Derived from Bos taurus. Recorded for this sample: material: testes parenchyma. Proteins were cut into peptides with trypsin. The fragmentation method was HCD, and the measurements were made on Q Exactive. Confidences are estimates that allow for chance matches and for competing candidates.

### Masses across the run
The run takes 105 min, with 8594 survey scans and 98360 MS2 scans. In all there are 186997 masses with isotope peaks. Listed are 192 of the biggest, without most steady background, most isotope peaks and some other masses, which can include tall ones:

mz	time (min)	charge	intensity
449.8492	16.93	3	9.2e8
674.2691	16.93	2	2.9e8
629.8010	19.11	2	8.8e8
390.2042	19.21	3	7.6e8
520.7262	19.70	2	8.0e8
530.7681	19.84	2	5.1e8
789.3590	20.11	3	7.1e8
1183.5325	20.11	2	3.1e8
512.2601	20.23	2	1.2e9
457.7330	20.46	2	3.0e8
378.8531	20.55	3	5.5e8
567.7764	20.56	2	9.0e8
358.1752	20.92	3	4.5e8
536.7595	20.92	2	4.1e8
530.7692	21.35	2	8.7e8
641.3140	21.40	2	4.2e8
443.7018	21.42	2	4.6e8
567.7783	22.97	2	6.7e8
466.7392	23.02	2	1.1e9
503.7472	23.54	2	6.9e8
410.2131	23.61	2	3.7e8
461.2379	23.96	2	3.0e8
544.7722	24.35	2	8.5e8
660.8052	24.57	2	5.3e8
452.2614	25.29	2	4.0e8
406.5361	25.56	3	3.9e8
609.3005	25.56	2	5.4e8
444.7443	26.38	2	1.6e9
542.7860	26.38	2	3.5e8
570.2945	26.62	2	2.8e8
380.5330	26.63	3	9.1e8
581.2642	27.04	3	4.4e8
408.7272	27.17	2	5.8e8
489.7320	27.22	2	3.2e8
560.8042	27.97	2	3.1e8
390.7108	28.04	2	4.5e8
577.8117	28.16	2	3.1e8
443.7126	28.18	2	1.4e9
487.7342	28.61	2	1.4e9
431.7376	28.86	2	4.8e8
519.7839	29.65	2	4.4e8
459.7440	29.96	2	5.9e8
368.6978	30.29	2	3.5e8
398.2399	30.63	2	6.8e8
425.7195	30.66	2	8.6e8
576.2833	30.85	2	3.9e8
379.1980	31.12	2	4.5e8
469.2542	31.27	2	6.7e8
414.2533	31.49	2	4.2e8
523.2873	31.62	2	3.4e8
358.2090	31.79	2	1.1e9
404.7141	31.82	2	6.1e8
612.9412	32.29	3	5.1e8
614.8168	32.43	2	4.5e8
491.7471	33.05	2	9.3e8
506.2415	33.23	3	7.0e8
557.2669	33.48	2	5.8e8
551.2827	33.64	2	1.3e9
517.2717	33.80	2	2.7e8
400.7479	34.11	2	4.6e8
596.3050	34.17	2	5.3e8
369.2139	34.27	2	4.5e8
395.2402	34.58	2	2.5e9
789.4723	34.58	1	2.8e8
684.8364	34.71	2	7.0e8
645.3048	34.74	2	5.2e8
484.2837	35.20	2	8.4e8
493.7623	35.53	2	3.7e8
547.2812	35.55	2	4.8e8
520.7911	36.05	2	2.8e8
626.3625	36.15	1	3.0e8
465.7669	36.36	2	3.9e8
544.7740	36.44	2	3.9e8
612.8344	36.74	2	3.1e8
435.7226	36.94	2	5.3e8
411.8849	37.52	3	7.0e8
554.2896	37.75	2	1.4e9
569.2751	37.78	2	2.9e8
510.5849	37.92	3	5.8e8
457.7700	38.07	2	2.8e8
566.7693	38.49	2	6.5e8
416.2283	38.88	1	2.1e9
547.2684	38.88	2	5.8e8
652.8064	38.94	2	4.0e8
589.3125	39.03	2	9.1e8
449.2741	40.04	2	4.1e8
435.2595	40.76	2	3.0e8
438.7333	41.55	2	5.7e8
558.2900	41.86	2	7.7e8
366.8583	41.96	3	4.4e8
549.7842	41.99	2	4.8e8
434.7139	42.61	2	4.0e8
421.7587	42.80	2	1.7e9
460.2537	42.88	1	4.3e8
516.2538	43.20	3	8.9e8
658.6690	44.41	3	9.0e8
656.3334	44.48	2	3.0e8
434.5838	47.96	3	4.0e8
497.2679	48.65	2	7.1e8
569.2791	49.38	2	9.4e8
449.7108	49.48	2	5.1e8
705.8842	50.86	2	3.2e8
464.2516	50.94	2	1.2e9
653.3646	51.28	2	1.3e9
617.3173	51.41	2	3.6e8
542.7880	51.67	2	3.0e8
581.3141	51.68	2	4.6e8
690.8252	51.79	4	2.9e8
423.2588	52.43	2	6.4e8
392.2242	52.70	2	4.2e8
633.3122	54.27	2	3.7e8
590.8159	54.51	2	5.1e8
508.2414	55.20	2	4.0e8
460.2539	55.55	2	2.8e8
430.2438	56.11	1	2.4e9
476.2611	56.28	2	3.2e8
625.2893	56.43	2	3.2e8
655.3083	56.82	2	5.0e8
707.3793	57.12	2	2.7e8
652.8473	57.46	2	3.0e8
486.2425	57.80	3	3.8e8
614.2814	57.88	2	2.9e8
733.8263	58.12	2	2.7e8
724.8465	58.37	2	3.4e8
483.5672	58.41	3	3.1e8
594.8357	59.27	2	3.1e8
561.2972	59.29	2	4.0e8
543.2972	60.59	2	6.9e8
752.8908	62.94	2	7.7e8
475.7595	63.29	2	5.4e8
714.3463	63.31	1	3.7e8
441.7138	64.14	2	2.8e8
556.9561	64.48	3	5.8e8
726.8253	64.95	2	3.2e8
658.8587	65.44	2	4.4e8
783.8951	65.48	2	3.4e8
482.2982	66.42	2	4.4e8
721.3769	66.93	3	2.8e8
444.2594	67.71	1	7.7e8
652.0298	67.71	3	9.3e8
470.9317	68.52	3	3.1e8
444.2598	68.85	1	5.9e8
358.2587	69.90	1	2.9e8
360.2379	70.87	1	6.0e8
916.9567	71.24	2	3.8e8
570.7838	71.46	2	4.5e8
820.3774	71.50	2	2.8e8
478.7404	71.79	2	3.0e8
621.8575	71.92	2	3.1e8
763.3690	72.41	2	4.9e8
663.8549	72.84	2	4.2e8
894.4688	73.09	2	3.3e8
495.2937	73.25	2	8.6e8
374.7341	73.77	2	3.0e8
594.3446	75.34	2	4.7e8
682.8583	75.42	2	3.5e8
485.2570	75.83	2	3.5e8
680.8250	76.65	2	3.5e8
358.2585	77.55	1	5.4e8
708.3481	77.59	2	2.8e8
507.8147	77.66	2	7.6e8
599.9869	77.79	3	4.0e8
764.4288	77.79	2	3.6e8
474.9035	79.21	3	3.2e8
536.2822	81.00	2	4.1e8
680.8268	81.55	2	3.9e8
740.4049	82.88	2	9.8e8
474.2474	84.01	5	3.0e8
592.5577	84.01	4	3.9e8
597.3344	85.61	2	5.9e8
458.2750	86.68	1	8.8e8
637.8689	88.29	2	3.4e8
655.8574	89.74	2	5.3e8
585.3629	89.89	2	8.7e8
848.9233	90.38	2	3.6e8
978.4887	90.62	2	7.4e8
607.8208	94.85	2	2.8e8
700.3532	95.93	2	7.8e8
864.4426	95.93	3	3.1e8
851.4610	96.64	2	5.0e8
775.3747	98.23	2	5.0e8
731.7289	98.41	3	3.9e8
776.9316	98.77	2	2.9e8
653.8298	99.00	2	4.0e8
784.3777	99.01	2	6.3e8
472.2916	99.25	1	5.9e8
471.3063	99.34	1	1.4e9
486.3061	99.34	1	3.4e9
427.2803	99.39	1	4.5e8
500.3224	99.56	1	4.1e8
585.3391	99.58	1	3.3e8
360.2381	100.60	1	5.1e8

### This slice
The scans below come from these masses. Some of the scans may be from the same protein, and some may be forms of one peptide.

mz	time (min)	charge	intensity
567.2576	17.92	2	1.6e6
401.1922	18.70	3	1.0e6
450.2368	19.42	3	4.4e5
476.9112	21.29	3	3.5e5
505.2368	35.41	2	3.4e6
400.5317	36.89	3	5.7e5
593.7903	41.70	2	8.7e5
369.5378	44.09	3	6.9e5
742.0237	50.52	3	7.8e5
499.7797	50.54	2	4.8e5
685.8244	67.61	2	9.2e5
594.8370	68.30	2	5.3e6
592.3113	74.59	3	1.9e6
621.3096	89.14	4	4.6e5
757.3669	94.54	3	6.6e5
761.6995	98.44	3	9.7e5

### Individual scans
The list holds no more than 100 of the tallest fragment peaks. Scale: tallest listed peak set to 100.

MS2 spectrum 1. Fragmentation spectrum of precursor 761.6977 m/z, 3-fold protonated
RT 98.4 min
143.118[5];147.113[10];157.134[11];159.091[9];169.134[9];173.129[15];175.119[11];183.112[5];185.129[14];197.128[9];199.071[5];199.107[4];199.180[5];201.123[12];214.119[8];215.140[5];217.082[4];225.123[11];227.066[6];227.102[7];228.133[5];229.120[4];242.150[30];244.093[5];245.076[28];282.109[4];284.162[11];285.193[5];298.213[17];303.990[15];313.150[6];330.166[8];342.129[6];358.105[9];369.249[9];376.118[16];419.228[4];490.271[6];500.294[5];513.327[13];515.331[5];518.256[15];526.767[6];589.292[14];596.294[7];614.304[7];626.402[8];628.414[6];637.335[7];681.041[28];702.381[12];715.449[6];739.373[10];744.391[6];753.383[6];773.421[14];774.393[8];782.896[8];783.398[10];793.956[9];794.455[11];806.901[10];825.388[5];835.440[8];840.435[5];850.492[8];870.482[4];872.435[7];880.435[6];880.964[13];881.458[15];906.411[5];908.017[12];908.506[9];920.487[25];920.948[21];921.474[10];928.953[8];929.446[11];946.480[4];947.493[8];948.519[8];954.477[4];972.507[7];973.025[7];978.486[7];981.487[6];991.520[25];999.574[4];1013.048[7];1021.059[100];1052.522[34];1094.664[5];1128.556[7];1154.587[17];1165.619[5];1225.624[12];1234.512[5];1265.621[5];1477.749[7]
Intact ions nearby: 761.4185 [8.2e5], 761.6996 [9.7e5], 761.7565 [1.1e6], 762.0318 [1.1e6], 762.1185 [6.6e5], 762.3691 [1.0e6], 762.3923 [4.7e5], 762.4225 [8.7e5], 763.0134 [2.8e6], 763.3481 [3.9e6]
Best hit: EDMFPVSPSQIPDVHFFYK
How sure: almost certain, 99%
Marked peaks:
m/z 147.113: y1
m/z 840.435: y6
m/z 1052.522: y8
m/z 526.767: y8(2+)
m/z 1165.619: y9
m/z 1477.749: y12
m/z 739.373: y12(2+)
m/z 782.896: y13(2+)
m/z 880.964: y15(2+)
m/z 954.477: y16(2+)
m/z 245.076: b2
m/z 376.118: b3
m/z 518.256: y8-17(2+)
m/z 774.393: y13-17(2+)
m/z 872.435: y15-17(2+)
m/z 227.066: b2-18
m/z 358.105: b3-18
m/z 217.082: a2
m/z 783.398: y13(2+)+i

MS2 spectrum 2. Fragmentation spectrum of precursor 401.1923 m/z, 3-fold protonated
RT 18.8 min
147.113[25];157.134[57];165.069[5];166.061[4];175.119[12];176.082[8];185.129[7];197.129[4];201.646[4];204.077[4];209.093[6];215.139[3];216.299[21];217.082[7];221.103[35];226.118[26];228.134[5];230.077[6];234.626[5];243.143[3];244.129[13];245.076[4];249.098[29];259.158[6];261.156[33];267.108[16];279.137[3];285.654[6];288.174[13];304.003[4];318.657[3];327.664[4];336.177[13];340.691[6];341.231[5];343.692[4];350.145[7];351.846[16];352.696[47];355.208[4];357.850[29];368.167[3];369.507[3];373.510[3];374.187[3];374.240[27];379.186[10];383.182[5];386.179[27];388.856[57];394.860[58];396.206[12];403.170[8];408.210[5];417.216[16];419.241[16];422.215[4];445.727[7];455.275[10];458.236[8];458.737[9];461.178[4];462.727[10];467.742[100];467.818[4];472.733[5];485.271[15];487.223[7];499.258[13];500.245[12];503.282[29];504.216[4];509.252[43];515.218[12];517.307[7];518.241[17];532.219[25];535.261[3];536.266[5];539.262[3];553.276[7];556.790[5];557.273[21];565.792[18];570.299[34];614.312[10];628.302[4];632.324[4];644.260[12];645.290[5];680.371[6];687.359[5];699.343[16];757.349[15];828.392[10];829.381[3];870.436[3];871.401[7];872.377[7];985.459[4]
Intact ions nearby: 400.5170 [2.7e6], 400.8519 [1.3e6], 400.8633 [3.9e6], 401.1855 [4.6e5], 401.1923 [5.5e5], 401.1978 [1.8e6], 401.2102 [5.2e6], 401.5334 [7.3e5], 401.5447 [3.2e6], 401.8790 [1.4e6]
Best hit: RMDEISDHAK
How sure: highly likely, 90%
Marked peaks:
m/z 147.113: y1
m/z 355.208: y3
m/z 557.273: y5
m/z 279.137: y5(2+)
m/z 403.170: b3
m/z 532.219: b4
m/z 645.290: b5
m/z 539.262: y5-18

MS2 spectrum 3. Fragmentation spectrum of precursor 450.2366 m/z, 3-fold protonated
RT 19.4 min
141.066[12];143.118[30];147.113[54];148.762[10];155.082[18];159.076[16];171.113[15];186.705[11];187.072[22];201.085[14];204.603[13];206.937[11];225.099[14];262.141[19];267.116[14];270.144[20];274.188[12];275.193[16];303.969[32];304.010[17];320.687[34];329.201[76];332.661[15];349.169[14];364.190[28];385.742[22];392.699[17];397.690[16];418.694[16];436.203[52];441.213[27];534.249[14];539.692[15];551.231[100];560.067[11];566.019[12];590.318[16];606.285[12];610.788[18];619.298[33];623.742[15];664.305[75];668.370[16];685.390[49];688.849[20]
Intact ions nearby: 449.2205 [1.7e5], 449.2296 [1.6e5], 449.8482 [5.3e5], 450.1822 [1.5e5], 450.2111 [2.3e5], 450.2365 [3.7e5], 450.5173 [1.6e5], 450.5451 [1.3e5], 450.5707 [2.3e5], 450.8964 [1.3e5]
Best hit: KKEEGIIDSSDK
How sure: almost certain, 99%
Marked peaks:
m/z 147.113: y1
m/z 262.141: y2
m/z 349.169: y3
m/z 436.203: y4
m/z 551.231: y5
m/z 664.305: y6
m/z 332.661: y6(2+)
m/z 685.390: b6
m/z 267.116: y5-18(2+)
m/z 668.370: b6-17

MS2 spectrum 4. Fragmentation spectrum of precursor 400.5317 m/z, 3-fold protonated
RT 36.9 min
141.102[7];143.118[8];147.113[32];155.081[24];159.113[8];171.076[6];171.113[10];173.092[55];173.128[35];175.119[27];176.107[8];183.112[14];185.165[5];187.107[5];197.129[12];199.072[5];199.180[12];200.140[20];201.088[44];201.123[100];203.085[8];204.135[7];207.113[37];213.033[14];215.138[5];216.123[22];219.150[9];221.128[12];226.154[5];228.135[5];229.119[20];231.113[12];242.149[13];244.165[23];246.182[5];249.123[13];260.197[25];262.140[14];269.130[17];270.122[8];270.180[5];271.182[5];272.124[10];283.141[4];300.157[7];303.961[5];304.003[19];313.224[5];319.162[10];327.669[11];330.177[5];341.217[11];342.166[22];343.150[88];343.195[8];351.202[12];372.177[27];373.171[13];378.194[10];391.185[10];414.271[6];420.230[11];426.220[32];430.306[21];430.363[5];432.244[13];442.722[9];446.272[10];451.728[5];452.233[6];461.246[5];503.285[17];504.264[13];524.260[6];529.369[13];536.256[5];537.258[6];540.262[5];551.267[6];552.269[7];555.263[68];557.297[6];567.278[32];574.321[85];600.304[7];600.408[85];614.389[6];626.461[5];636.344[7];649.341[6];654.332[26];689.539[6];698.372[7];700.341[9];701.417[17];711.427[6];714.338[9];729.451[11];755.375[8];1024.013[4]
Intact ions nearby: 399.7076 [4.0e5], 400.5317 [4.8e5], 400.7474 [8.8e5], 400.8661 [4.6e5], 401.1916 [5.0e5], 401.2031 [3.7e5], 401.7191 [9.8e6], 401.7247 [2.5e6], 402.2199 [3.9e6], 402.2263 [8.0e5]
Best hit: none found

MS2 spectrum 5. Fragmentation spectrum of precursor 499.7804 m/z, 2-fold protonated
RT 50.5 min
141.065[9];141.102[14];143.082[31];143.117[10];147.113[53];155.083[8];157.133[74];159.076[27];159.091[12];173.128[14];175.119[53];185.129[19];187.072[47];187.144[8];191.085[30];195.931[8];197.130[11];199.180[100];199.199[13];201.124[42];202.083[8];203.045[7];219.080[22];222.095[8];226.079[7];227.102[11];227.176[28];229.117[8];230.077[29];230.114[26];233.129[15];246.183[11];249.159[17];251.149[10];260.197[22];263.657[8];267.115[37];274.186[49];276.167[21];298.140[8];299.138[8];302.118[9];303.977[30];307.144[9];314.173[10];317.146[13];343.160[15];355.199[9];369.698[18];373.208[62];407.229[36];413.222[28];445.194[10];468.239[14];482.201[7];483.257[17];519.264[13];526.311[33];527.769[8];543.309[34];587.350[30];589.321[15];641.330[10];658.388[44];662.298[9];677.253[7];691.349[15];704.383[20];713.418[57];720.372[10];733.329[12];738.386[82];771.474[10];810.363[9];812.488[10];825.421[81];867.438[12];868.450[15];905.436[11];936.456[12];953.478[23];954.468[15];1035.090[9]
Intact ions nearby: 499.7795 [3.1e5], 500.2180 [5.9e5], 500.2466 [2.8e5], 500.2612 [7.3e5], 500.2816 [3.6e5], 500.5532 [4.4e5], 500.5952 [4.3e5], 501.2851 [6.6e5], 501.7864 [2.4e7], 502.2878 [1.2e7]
Best hit: GEVGLGLPEK
How sure: almost certain, 99%
Marked peaks:
m/z 147.113: y1
m/z 373.208: y3
m/z 543.309: y5
m/z 713.418: y7
m/z 812.488: y8
m/z 187.072: b2
m/z 343.160: b4
m/z 355.199: y3-18
m/z 159.076: a2

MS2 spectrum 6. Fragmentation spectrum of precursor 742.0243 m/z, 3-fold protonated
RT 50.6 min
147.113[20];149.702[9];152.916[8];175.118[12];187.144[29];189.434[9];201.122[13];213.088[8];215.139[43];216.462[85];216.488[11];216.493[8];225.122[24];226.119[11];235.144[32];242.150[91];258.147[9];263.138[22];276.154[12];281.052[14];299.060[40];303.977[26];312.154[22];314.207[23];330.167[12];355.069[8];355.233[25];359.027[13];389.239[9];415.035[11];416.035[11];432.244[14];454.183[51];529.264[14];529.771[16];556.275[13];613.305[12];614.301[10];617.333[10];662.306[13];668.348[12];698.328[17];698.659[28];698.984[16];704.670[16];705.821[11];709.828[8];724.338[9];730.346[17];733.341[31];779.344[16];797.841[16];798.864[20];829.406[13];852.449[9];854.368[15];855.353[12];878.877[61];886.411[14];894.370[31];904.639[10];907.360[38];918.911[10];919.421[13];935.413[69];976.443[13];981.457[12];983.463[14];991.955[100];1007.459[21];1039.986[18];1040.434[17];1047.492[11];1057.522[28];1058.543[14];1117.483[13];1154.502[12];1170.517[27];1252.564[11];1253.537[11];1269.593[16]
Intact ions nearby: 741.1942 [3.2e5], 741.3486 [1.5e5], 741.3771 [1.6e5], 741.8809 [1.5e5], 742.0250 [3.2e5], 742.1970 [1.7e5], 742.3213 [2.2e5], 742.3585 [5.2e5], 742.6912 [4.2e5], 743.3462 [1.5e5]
Best hit: LQLLC(cam)GEHRPEDEEELEK
How sure: almost certain, 99%
Marked peaks:
m/z 147.113: y1
m/z 276.154: y2
m/z 389.239: y3
m/z 1117.483: y9
m/z 705.821: y11(2+)
m/z 798.864: y13(2+)
m/z 878.877: y14(2+)
m/z 935.413: y15(2+)
m/z 991.955: y16(2+)
m/z 242.150: b2
m/z 355.233: b3
m/z 258.147: y2-18
m/z 225.122: b2-17
m/z 668.348: b6-17

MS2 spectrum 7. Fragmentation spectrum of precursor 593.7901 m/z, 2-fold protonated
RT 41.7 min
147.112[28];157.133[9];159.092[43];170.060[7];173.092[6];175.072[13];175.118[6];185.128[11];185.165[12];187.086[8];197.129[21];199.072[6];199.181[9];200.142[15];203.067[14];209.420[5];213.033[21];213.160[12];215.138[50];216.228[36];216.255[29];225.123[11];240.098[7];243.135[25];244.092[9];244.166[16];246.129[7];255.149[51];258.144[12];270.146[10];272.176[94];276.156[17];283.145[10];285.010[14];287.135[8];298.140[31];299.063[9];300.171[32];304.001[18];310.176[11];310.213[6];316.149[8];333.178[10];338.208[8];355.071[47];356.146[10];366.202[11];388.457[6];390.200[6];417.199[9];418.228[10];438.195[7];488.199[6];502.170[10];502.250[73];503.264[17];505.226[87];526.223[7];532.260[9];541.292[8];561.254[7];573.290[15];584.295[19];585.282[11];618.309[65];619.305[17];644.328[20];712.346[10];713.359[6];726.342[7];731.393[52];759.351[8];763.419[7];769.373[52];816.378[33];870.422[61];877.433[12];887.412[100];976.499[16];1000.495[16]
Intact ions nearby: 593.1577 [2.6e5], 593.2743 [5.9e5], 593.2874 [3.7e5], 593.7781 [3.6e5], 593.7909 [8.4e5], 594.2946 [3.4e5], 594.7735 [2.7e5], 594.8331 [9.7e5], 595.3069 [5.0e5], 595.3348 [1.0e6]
Best hit: WLAGDAAPEEK
How sure: almost certain, 99%
Marked peaks:
m/z 147.112: y1
m/z 276.156: y2
m/z 502.250: y4
m/z 573.290: y5
m/z 644.328: y6
m/z 759.351: y7
m/z 816.378: y8
m/z 887.412: y9
m/z 1000.495: y10
m/z 300.171: b2
m/z 258.144: y2-18
m/z 272.176: a2
m/z 585.282: p-17(2+)
m/z 244.092: internal-AGD
m/z 298.140: internal-APE
m/z 356.146: internal-PEE
m/z 159.092: imm. W

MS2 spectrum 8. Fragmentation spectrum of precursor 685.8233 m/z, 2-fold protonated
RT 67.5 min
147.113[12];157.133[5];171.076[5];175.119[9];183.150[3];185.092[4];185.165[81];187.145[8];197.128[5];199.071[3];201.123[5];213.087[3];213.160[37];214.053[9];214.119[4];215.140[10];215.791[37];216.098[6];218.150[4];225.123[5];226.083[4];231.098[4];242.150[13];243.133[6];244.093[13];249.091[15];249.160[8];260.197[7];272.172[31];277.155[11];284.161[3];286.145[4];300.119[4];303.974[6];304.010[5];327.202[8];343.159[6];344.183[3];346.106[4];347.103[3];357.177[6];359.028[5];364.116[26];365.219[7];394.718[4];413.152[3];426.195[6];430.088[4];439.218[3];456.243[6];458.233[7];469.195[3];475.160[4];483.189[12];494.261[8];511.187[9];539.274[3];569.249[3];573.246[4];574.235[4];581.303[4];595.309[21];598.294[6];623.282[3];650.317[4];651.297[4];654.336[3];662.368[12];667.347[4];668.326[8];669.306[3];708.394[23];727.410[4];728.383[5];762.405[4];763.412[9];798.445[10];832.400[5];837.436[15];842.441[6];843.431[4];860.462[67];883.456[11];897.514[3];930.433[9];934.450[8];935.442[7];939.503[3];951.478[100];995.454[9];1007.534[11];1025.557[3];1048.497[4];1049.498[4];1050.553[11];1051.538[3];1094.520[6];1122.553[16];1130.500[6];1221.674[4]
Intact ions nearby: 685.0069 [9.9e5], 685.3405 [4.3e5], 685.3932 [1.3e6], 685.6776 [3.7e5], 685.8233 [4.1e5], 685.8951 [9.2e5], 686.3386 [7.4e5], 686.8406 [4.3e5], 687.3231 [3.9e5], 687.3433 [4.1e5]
Best hit: TM(ox)DFPTPATAFR
How sure: almost certain, 99%
Marked peaks:
m/z 175.119: y1
m/z 662.368: y6
m/z 763.412: y7
m/z 860.462: y8
m/z 1007.534: y9
m/z 1122.553: y10
m/z 249.091: b2
m/z 364.116: b3
m/z 511.187: b4
m/z 843.431: y8-17
m/z 185.092: b2-64
m/z 300.119: b3-64
m/z 346.106: b3-18
m/z 483.189: a4

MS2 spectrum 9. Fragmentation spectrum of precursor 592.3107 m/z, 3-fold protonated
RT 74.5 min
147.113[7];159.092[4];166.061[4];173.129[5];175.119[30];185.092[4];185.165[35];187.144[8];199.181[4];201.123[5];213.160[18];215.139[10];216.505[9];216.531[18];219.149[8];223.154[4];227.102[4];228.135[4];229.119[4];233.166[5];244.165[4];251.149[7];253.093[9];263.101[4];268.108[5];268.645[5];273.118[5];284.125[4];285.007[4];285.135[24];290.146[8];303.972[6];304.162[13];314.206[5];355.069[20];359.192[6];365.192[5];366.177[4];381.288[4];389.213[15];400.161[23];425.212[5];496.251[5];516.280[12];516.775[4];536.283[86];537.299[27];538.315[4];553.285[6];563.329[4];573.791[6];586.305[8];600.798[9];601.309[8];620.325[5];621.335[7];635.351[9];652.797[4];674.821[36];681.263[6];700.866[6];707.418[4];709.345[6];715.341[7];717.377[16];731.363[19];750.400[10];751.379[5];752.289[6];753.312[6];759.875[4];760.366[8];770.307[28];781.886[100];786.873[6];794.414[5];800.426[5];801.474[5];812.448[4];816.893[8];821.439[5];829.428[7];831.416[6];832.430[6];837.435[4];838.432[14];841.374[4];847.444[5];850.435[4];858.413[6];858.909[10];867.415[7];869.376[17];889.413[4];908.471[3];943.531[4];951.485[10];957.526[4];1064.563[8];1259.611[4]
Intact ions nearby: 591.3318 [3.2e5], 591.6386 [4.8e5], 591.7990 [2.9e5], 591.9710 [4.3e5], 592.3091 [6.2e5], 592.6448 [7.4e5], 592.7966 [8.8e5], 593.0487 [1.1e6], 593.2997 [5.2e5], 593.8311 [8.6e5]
Best hit: VLTLSDDLERTVEER
How sure: almost certain, 99%
Marked peaks:
m/z 175.119: y1
m/z 304.162: y2
m/z 516.280: y8(2+)
m/z 573.791: y9(2+)
m/z 674.821: y11(2+)
m/z 731.363: y12(2+)
m/z 781.886: y13(2+)
m/z 838.432: y14(2+)
m/z 213.160: b2
m/z 314.206: b3
m/z 829.428: y14-18(2+)
m/z 185.165: a2
m/z 586.305: p-18(3+)
Likely interfering peptide: FHDPDSAVVAQHLTNTVFVDR [z=4] - b2 285.135, y2 290.146, y3 389.213, b3 400.161, y4 536.283, y5 635.351, b7 770.307, b8 869.376, y8 951.485

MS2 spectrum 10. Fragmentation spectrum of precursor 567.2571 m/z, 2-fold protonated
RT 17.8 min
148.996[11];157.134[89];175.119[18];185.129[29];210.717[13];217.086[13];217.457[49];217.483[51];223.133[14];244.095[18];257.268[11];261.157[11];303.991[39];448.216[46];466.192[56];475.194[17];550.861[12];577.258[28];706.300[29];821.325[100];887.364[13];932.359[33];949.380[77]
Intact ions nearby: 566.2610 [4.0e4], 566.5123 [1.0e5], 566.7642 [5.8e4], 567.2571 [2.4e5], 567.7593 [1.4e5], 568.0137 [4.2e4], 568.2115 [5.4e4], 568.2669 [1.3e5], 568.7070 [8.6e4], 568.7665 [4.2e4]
Best hit: ALQDEEGSER
How sure: almost certain, 99%
Marked peaks:
m/z 175.119: y1
m/z 448.216: y4
m/z 577.258: y5
m/z 706.300: y6
m/z 821.325: y7
m/z 949.380: y8
m/z 475.194: y8(2+)
m/z 185.129: b2
m/z 932.359: y8-17
m/z 466.192: y8-18(2+)
m/z 157.134: a2
m/z 244.095: internal-QD

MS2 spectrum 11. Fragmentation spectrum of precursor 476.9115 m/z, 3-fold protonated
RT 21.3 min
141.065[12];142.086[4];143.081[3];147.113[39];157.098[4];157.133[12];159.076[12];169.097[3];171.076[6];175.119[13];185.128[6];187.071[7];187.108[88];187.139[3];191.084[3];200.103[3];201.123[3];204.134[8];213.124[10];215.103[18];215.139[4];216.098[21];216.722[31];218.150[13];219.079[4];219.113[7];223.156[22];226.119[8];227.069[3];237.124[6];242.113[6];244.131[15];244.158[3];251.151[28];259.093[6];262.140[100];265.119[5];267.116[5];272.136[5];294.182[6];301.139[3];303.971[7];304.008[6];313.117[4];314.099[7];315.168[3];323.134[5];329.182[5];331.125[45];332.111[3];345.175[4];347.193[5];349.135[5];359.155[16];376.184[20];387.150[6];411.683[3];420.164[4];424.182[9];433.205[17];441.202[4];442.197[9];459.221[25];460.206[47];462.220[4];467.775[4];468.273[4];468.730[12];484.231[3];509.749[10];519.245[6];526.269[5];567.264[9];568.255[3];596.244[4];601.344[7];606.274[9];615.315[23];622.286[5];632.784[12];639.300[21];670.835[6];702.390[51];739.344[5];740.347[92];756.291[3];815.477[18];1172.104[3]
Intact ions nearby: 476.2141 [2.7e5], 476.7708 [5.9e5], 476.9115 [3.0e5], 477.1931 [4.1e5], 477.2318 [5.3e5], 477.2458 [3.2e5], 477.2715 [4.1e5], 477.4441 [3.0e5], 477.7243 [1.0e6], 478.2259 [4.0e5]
Best hit: not identified

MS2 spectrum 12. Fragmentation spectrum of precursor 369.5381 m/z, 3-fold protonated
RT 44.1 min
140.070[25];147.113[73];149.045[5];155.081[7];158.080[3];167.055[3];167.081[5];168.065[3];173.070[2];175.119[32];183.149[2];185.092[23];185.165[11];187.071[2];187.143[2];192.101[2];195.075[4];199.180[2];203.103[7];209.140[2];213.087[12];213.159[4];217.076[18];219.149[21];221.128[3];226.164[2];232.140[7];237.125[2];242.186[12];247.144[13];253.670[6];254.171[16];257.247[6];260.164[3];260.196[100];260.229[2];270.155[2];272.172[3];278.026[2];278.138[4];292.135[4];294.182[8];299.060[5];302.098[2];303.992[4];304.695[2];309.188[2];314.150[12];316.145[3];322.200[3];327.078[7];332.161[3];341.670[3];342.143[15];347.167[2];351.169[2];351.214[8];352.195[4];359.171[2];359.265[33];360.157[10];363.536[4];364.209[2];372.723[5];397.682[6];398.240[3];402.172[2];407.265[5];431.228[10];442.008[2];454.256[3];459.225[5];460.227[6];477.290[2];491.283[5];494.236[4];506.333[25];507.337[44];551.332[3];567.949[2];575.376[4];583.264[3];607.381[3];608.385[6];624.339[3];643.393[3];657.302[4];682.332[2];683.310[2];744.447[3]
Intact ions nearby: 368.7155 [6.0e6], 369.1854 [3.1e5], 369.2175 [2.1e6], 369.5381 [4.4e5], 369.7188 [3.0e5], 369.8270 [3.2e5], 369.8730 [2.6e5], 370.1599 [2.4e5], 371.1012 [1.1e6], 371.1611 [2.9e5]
Best hit: QAYTHVIFK
How sure: almost certain, 99%
Marked peaks:
m/z 147.113: y1
m/z 294.182: y2
m/z 407.265: y3
m/z 506.333: y4
m/z 253.670: y4(2+)
m/z 643.393: y5
m/z 322.200: y5(2+)
m/z 744.447: y6
m/z 372.723: y6(2+)
m/z 454.256: y7(2+)
m/z 364.209: y6-17(2+)
m/z 583.264: b5-18
m/z 292.135: b5-18(2+)
m/z 682.332: b6-18
m/z 683.310: b6-17
m/z 341.670: b6-18(2+)
m/z 363.536: p-18(3+)

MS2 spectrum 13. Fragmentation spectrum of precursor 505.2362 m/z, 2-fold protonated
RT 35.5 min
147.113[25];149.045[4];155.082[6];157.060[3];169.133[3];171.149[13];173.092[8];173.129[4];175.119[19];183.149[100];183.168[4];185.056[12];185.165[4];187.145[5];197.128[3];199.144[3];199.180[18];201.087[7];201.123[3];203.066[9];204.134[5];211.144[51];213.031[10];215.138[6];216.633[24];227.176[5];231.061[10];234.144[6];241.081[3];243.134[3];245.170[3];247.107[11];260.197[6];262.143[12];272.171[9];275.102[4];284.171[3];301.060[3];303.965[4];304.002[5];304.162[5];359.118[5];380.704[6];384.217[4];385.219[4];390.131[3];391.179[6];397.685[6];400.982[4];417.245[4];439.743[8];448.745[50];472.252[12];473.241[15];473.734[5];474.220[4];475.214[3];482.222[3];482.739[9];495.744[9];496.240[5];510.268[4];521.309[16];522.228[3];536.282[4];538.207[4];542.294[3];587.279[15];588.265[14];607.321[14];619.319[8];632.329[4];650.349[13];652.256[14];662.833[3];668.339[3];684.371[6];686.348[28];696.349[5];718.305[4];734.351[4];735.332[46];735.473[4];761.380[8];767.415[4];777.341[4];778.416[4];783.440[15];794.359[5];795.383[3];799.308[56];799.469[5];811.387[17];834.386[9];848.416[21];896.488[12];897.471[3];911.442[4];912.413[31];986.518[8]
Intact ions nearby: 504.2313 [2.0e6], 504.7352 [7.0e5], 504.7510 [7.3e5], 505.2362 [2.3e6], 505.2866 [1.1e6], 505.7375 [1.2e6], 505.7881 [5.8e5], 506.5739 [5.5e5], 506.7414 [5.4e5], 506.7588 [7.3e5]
Best hit: PLFNM(ox)EDK
How sure: highly likely, 95%
Marked peaks:
m/z 147.113: y1
m/z 262.143: y2
m/z 391.179: y3
m/z 652.256: y5
m/z 912.413: y7
m/z 211.144: b2
m/z 472.252: b4
m/z 474.220: y4-64
m/z 588.265: y5-64
m/z 735.332: y6-64
m/z 848.416: y7-64
m/z 183.149: a2
m/z 473.241: p-64(2+)
m/z 496.240: p-18(2+)

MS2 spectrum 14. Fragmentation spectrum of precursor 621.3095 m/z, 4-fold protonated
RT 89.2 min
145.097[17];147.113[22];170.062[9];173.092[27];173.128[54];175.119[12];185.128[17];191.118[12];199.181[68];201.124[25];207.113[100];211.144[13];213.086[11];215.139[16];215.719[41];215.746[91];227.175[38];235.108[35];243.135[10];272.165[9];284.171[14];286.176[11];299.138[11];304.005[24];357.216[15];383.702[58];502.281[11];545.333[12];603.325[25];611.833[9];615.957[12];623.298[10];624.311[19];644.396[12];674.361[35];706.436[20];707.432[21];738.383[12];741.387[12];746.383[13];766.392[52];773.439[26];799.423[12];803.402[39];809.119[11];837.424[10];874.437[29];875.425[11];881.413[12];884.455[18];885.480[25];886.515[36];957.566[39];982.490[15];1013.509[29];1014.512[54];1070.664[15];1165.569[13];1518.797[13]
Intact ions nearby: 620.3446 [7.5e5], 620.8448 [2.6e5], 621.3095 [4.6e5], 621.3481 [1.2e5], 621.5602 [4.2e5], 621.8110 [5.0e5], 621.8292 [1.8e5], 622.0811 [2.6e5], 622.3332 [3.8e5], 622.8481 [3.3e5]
Best hit: AYGNLGNTHYLLGSFAEATAFHK
How sure: highly likely, 90%
Marked peaks:
m/z 147.113: y1
m/z 284.171: y2
m/z 502.281: y4
m/z 603.325: y5
m/z 674.361: y6
m/z 803.402: y7
m/z 874.437: y8
m/z 1165.569: y11
m/z 982.490: y18(2+)
m/z 235.108: b2
m/z 837.424: y15-18(2+)
m/z 207.113: a2

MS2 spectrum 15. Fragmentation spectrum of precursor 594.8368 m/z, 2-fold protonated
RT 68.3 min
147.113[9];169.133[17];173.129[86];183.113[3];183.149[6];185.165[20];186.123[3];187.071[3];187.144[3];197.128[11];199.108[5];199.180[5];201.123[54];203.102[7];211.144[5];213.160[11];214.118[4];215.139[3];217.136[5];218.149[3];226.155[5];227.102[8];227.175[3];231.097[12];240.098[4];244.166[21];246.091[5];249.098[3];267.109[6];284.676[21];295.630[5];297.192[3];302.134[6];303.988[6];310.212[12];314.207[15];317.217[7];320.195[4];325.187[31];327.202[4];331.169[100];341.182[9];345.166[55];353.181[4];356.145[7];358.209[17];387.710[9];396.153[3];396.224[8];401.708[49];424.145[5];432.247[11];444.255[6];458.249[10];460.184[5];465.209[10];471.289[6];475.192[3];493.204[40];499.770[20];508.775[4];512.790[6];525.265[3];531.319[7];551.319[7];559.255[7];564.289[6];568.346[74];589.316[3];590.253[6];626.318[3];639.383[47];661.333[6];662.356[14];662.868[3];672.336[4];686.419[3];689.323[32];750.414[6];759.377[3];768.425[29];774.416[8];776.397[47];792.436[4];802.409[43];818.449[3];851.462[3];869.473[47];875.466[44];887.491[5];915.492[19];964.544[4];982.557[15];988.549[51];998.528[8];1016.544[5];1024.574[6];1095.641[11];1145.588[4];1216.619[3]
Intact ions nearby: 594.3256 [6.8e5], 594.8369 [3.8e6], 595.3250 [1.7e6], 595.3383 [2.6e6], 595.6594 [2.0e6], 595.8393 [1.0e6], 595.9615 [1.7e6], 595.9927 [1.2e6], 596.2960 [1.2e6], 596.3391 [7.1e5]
Best hit: TVIVNMVDVAK
How sure: almost certain, 99%
Marked peaks:
m/z 147.113: y1
m/z 218.149: y2
m/z 317.217: y3
m/z 432.247: y4
m/z 531.319: y5
m/z 662.356: y6
m/z 776.397: y7
m/z 875.466: y8
m/z 988.549: y9
m/z 201.123: b2
m/z 314.207: b3
m/z 759.377: y7-17
m/z 183.113: b2-18
m/z 173.129: a2
m/z 327.202: internal-IVN
m/z 460.184: internal-NMVD

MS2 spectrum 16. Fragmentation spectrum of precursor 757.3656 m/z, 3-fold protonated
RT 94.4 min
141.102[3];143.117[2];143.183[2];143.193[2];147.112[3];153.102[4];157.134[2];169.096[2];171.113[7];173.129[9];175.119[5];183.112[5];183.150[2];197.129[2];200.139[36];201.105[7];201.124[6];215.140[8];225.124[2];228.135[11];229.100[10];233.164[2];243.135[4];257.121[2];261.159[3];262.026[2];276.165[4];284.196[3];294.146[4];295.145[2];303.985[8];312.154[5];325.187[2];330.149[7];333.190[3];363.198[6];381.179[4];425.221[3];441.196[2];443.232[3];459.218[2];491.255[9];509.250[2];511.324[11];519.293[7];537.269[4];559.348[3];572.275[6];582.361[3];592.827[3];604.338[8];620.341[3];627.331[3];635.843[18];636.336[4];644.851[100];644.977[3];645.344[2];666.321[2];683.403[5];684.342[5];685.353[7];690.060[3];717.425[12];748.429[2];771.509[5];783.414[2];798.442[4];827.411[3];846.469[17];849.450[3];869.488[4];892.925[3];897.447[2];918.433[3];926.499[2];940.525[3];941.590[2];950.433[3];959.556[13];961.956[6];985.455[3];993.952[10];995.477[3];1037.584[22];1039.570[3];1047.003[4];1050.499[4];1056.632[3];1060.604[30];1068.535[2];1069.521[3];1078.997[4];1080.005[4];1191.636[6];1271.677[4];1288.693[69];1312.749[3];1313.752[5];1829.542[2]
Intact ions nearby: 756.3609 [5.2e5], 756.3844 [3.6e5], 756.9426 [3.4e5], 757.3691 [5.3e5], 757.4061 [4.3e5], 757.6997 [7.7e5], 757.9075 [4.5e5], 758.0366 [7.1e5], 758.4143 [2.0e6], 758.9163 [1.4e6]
Best hit: LGLSDMNVYDHELVFGVSM(ox)K
How sure: highly likely, 90%
Marked peaks:
m/z 147.112: y1
m/z 294.146: y2
m/z 381.179: y3
m/z 537.269: y5
m/z 684.342: y6
m/z 783.414: y7
m/z 827.411: y14(2+)
m/z 892.925: y15(2+)
m/z 950.433: y16(2+)
m/z 993.952: y17(2+)
m/z 1050.499: y18(2+)
m/z 1078.997: y19(2+)
m/z 171.113: b2
m/z 284.196: b3
m/z 620.341: y6-64
m/z 666.321: y6-18
m/z 918.433: y16-64(2+)
m/z 961.956: y17-64(2+)
m/z 985.455: y17-17(2+)
m/z 1047.003: y19-64(2+)
m/z 153.102: b2-18
m/z 143.117: a2

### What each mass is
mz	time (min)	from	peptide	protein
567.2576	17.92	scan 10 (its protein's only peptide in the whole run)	ALQDEEGSER	TMEM176B (rests on one peptide)
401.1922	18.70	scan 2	RMDEISDHAK	EIF5
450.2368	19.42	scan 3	KKEEGIIDSSDK	EIF5
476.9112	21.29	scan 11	unknown	-
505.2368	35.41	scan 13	PLFNM(ox)EDK	BLMH
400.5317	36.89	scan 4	unknown	-
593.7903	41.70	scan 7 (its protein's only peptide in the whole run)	WLAGDAAPEEK	GPKOW (rests on one peptide)
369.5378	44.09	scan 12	QAYTHVIFK	ELAPOR2
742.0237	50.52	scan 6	LQLLC(cam)GEHRPEDEEELEK	MTX1
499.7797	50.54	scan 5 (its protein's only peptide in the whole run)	GEVGLGLPEK	KNOP1 (rests on one peptide)
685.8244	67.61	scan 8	TM(ox)DFPTPATAFR	NFU1
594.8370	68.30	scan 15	TVIVNMVDVAK	EIF5
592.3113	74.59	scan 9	VLTLSDDLERTVEER	EIF5
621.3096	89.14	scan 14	AYGNLGNTHYLLGSFAEATAFHK	GPSM1
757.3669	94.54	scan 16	LGLSDMNVYDHELVFGVSM(ox)K	BLMH
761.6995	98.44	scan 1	EDMFPVSPSQIPDVHFFYK	ELAPOR2

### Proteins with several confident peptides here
- Scans 1 and 12: 2 peptides of Endosome/lysosome-associated apoptosis and autophagy regulator family member 2 (ELAPOR2, A7E2Z9). These scans cover residues 553-561 and 732-750 of its 960 residues.
- Scans 2, 3, 9 and 15: 4 peptides of Eukaryotic translation initiation factor 5 (EIF5, F1N0F7). These scans cover residues 34-44, 213-237 and 248-259 of its 429 residues.
- Scans 13 and 16: 2 peptides of Bleomycin hydrolase (BLMH, A0AAA9S1Z8). These scans cover residues 273-280 and 349-368 of its 468 residues.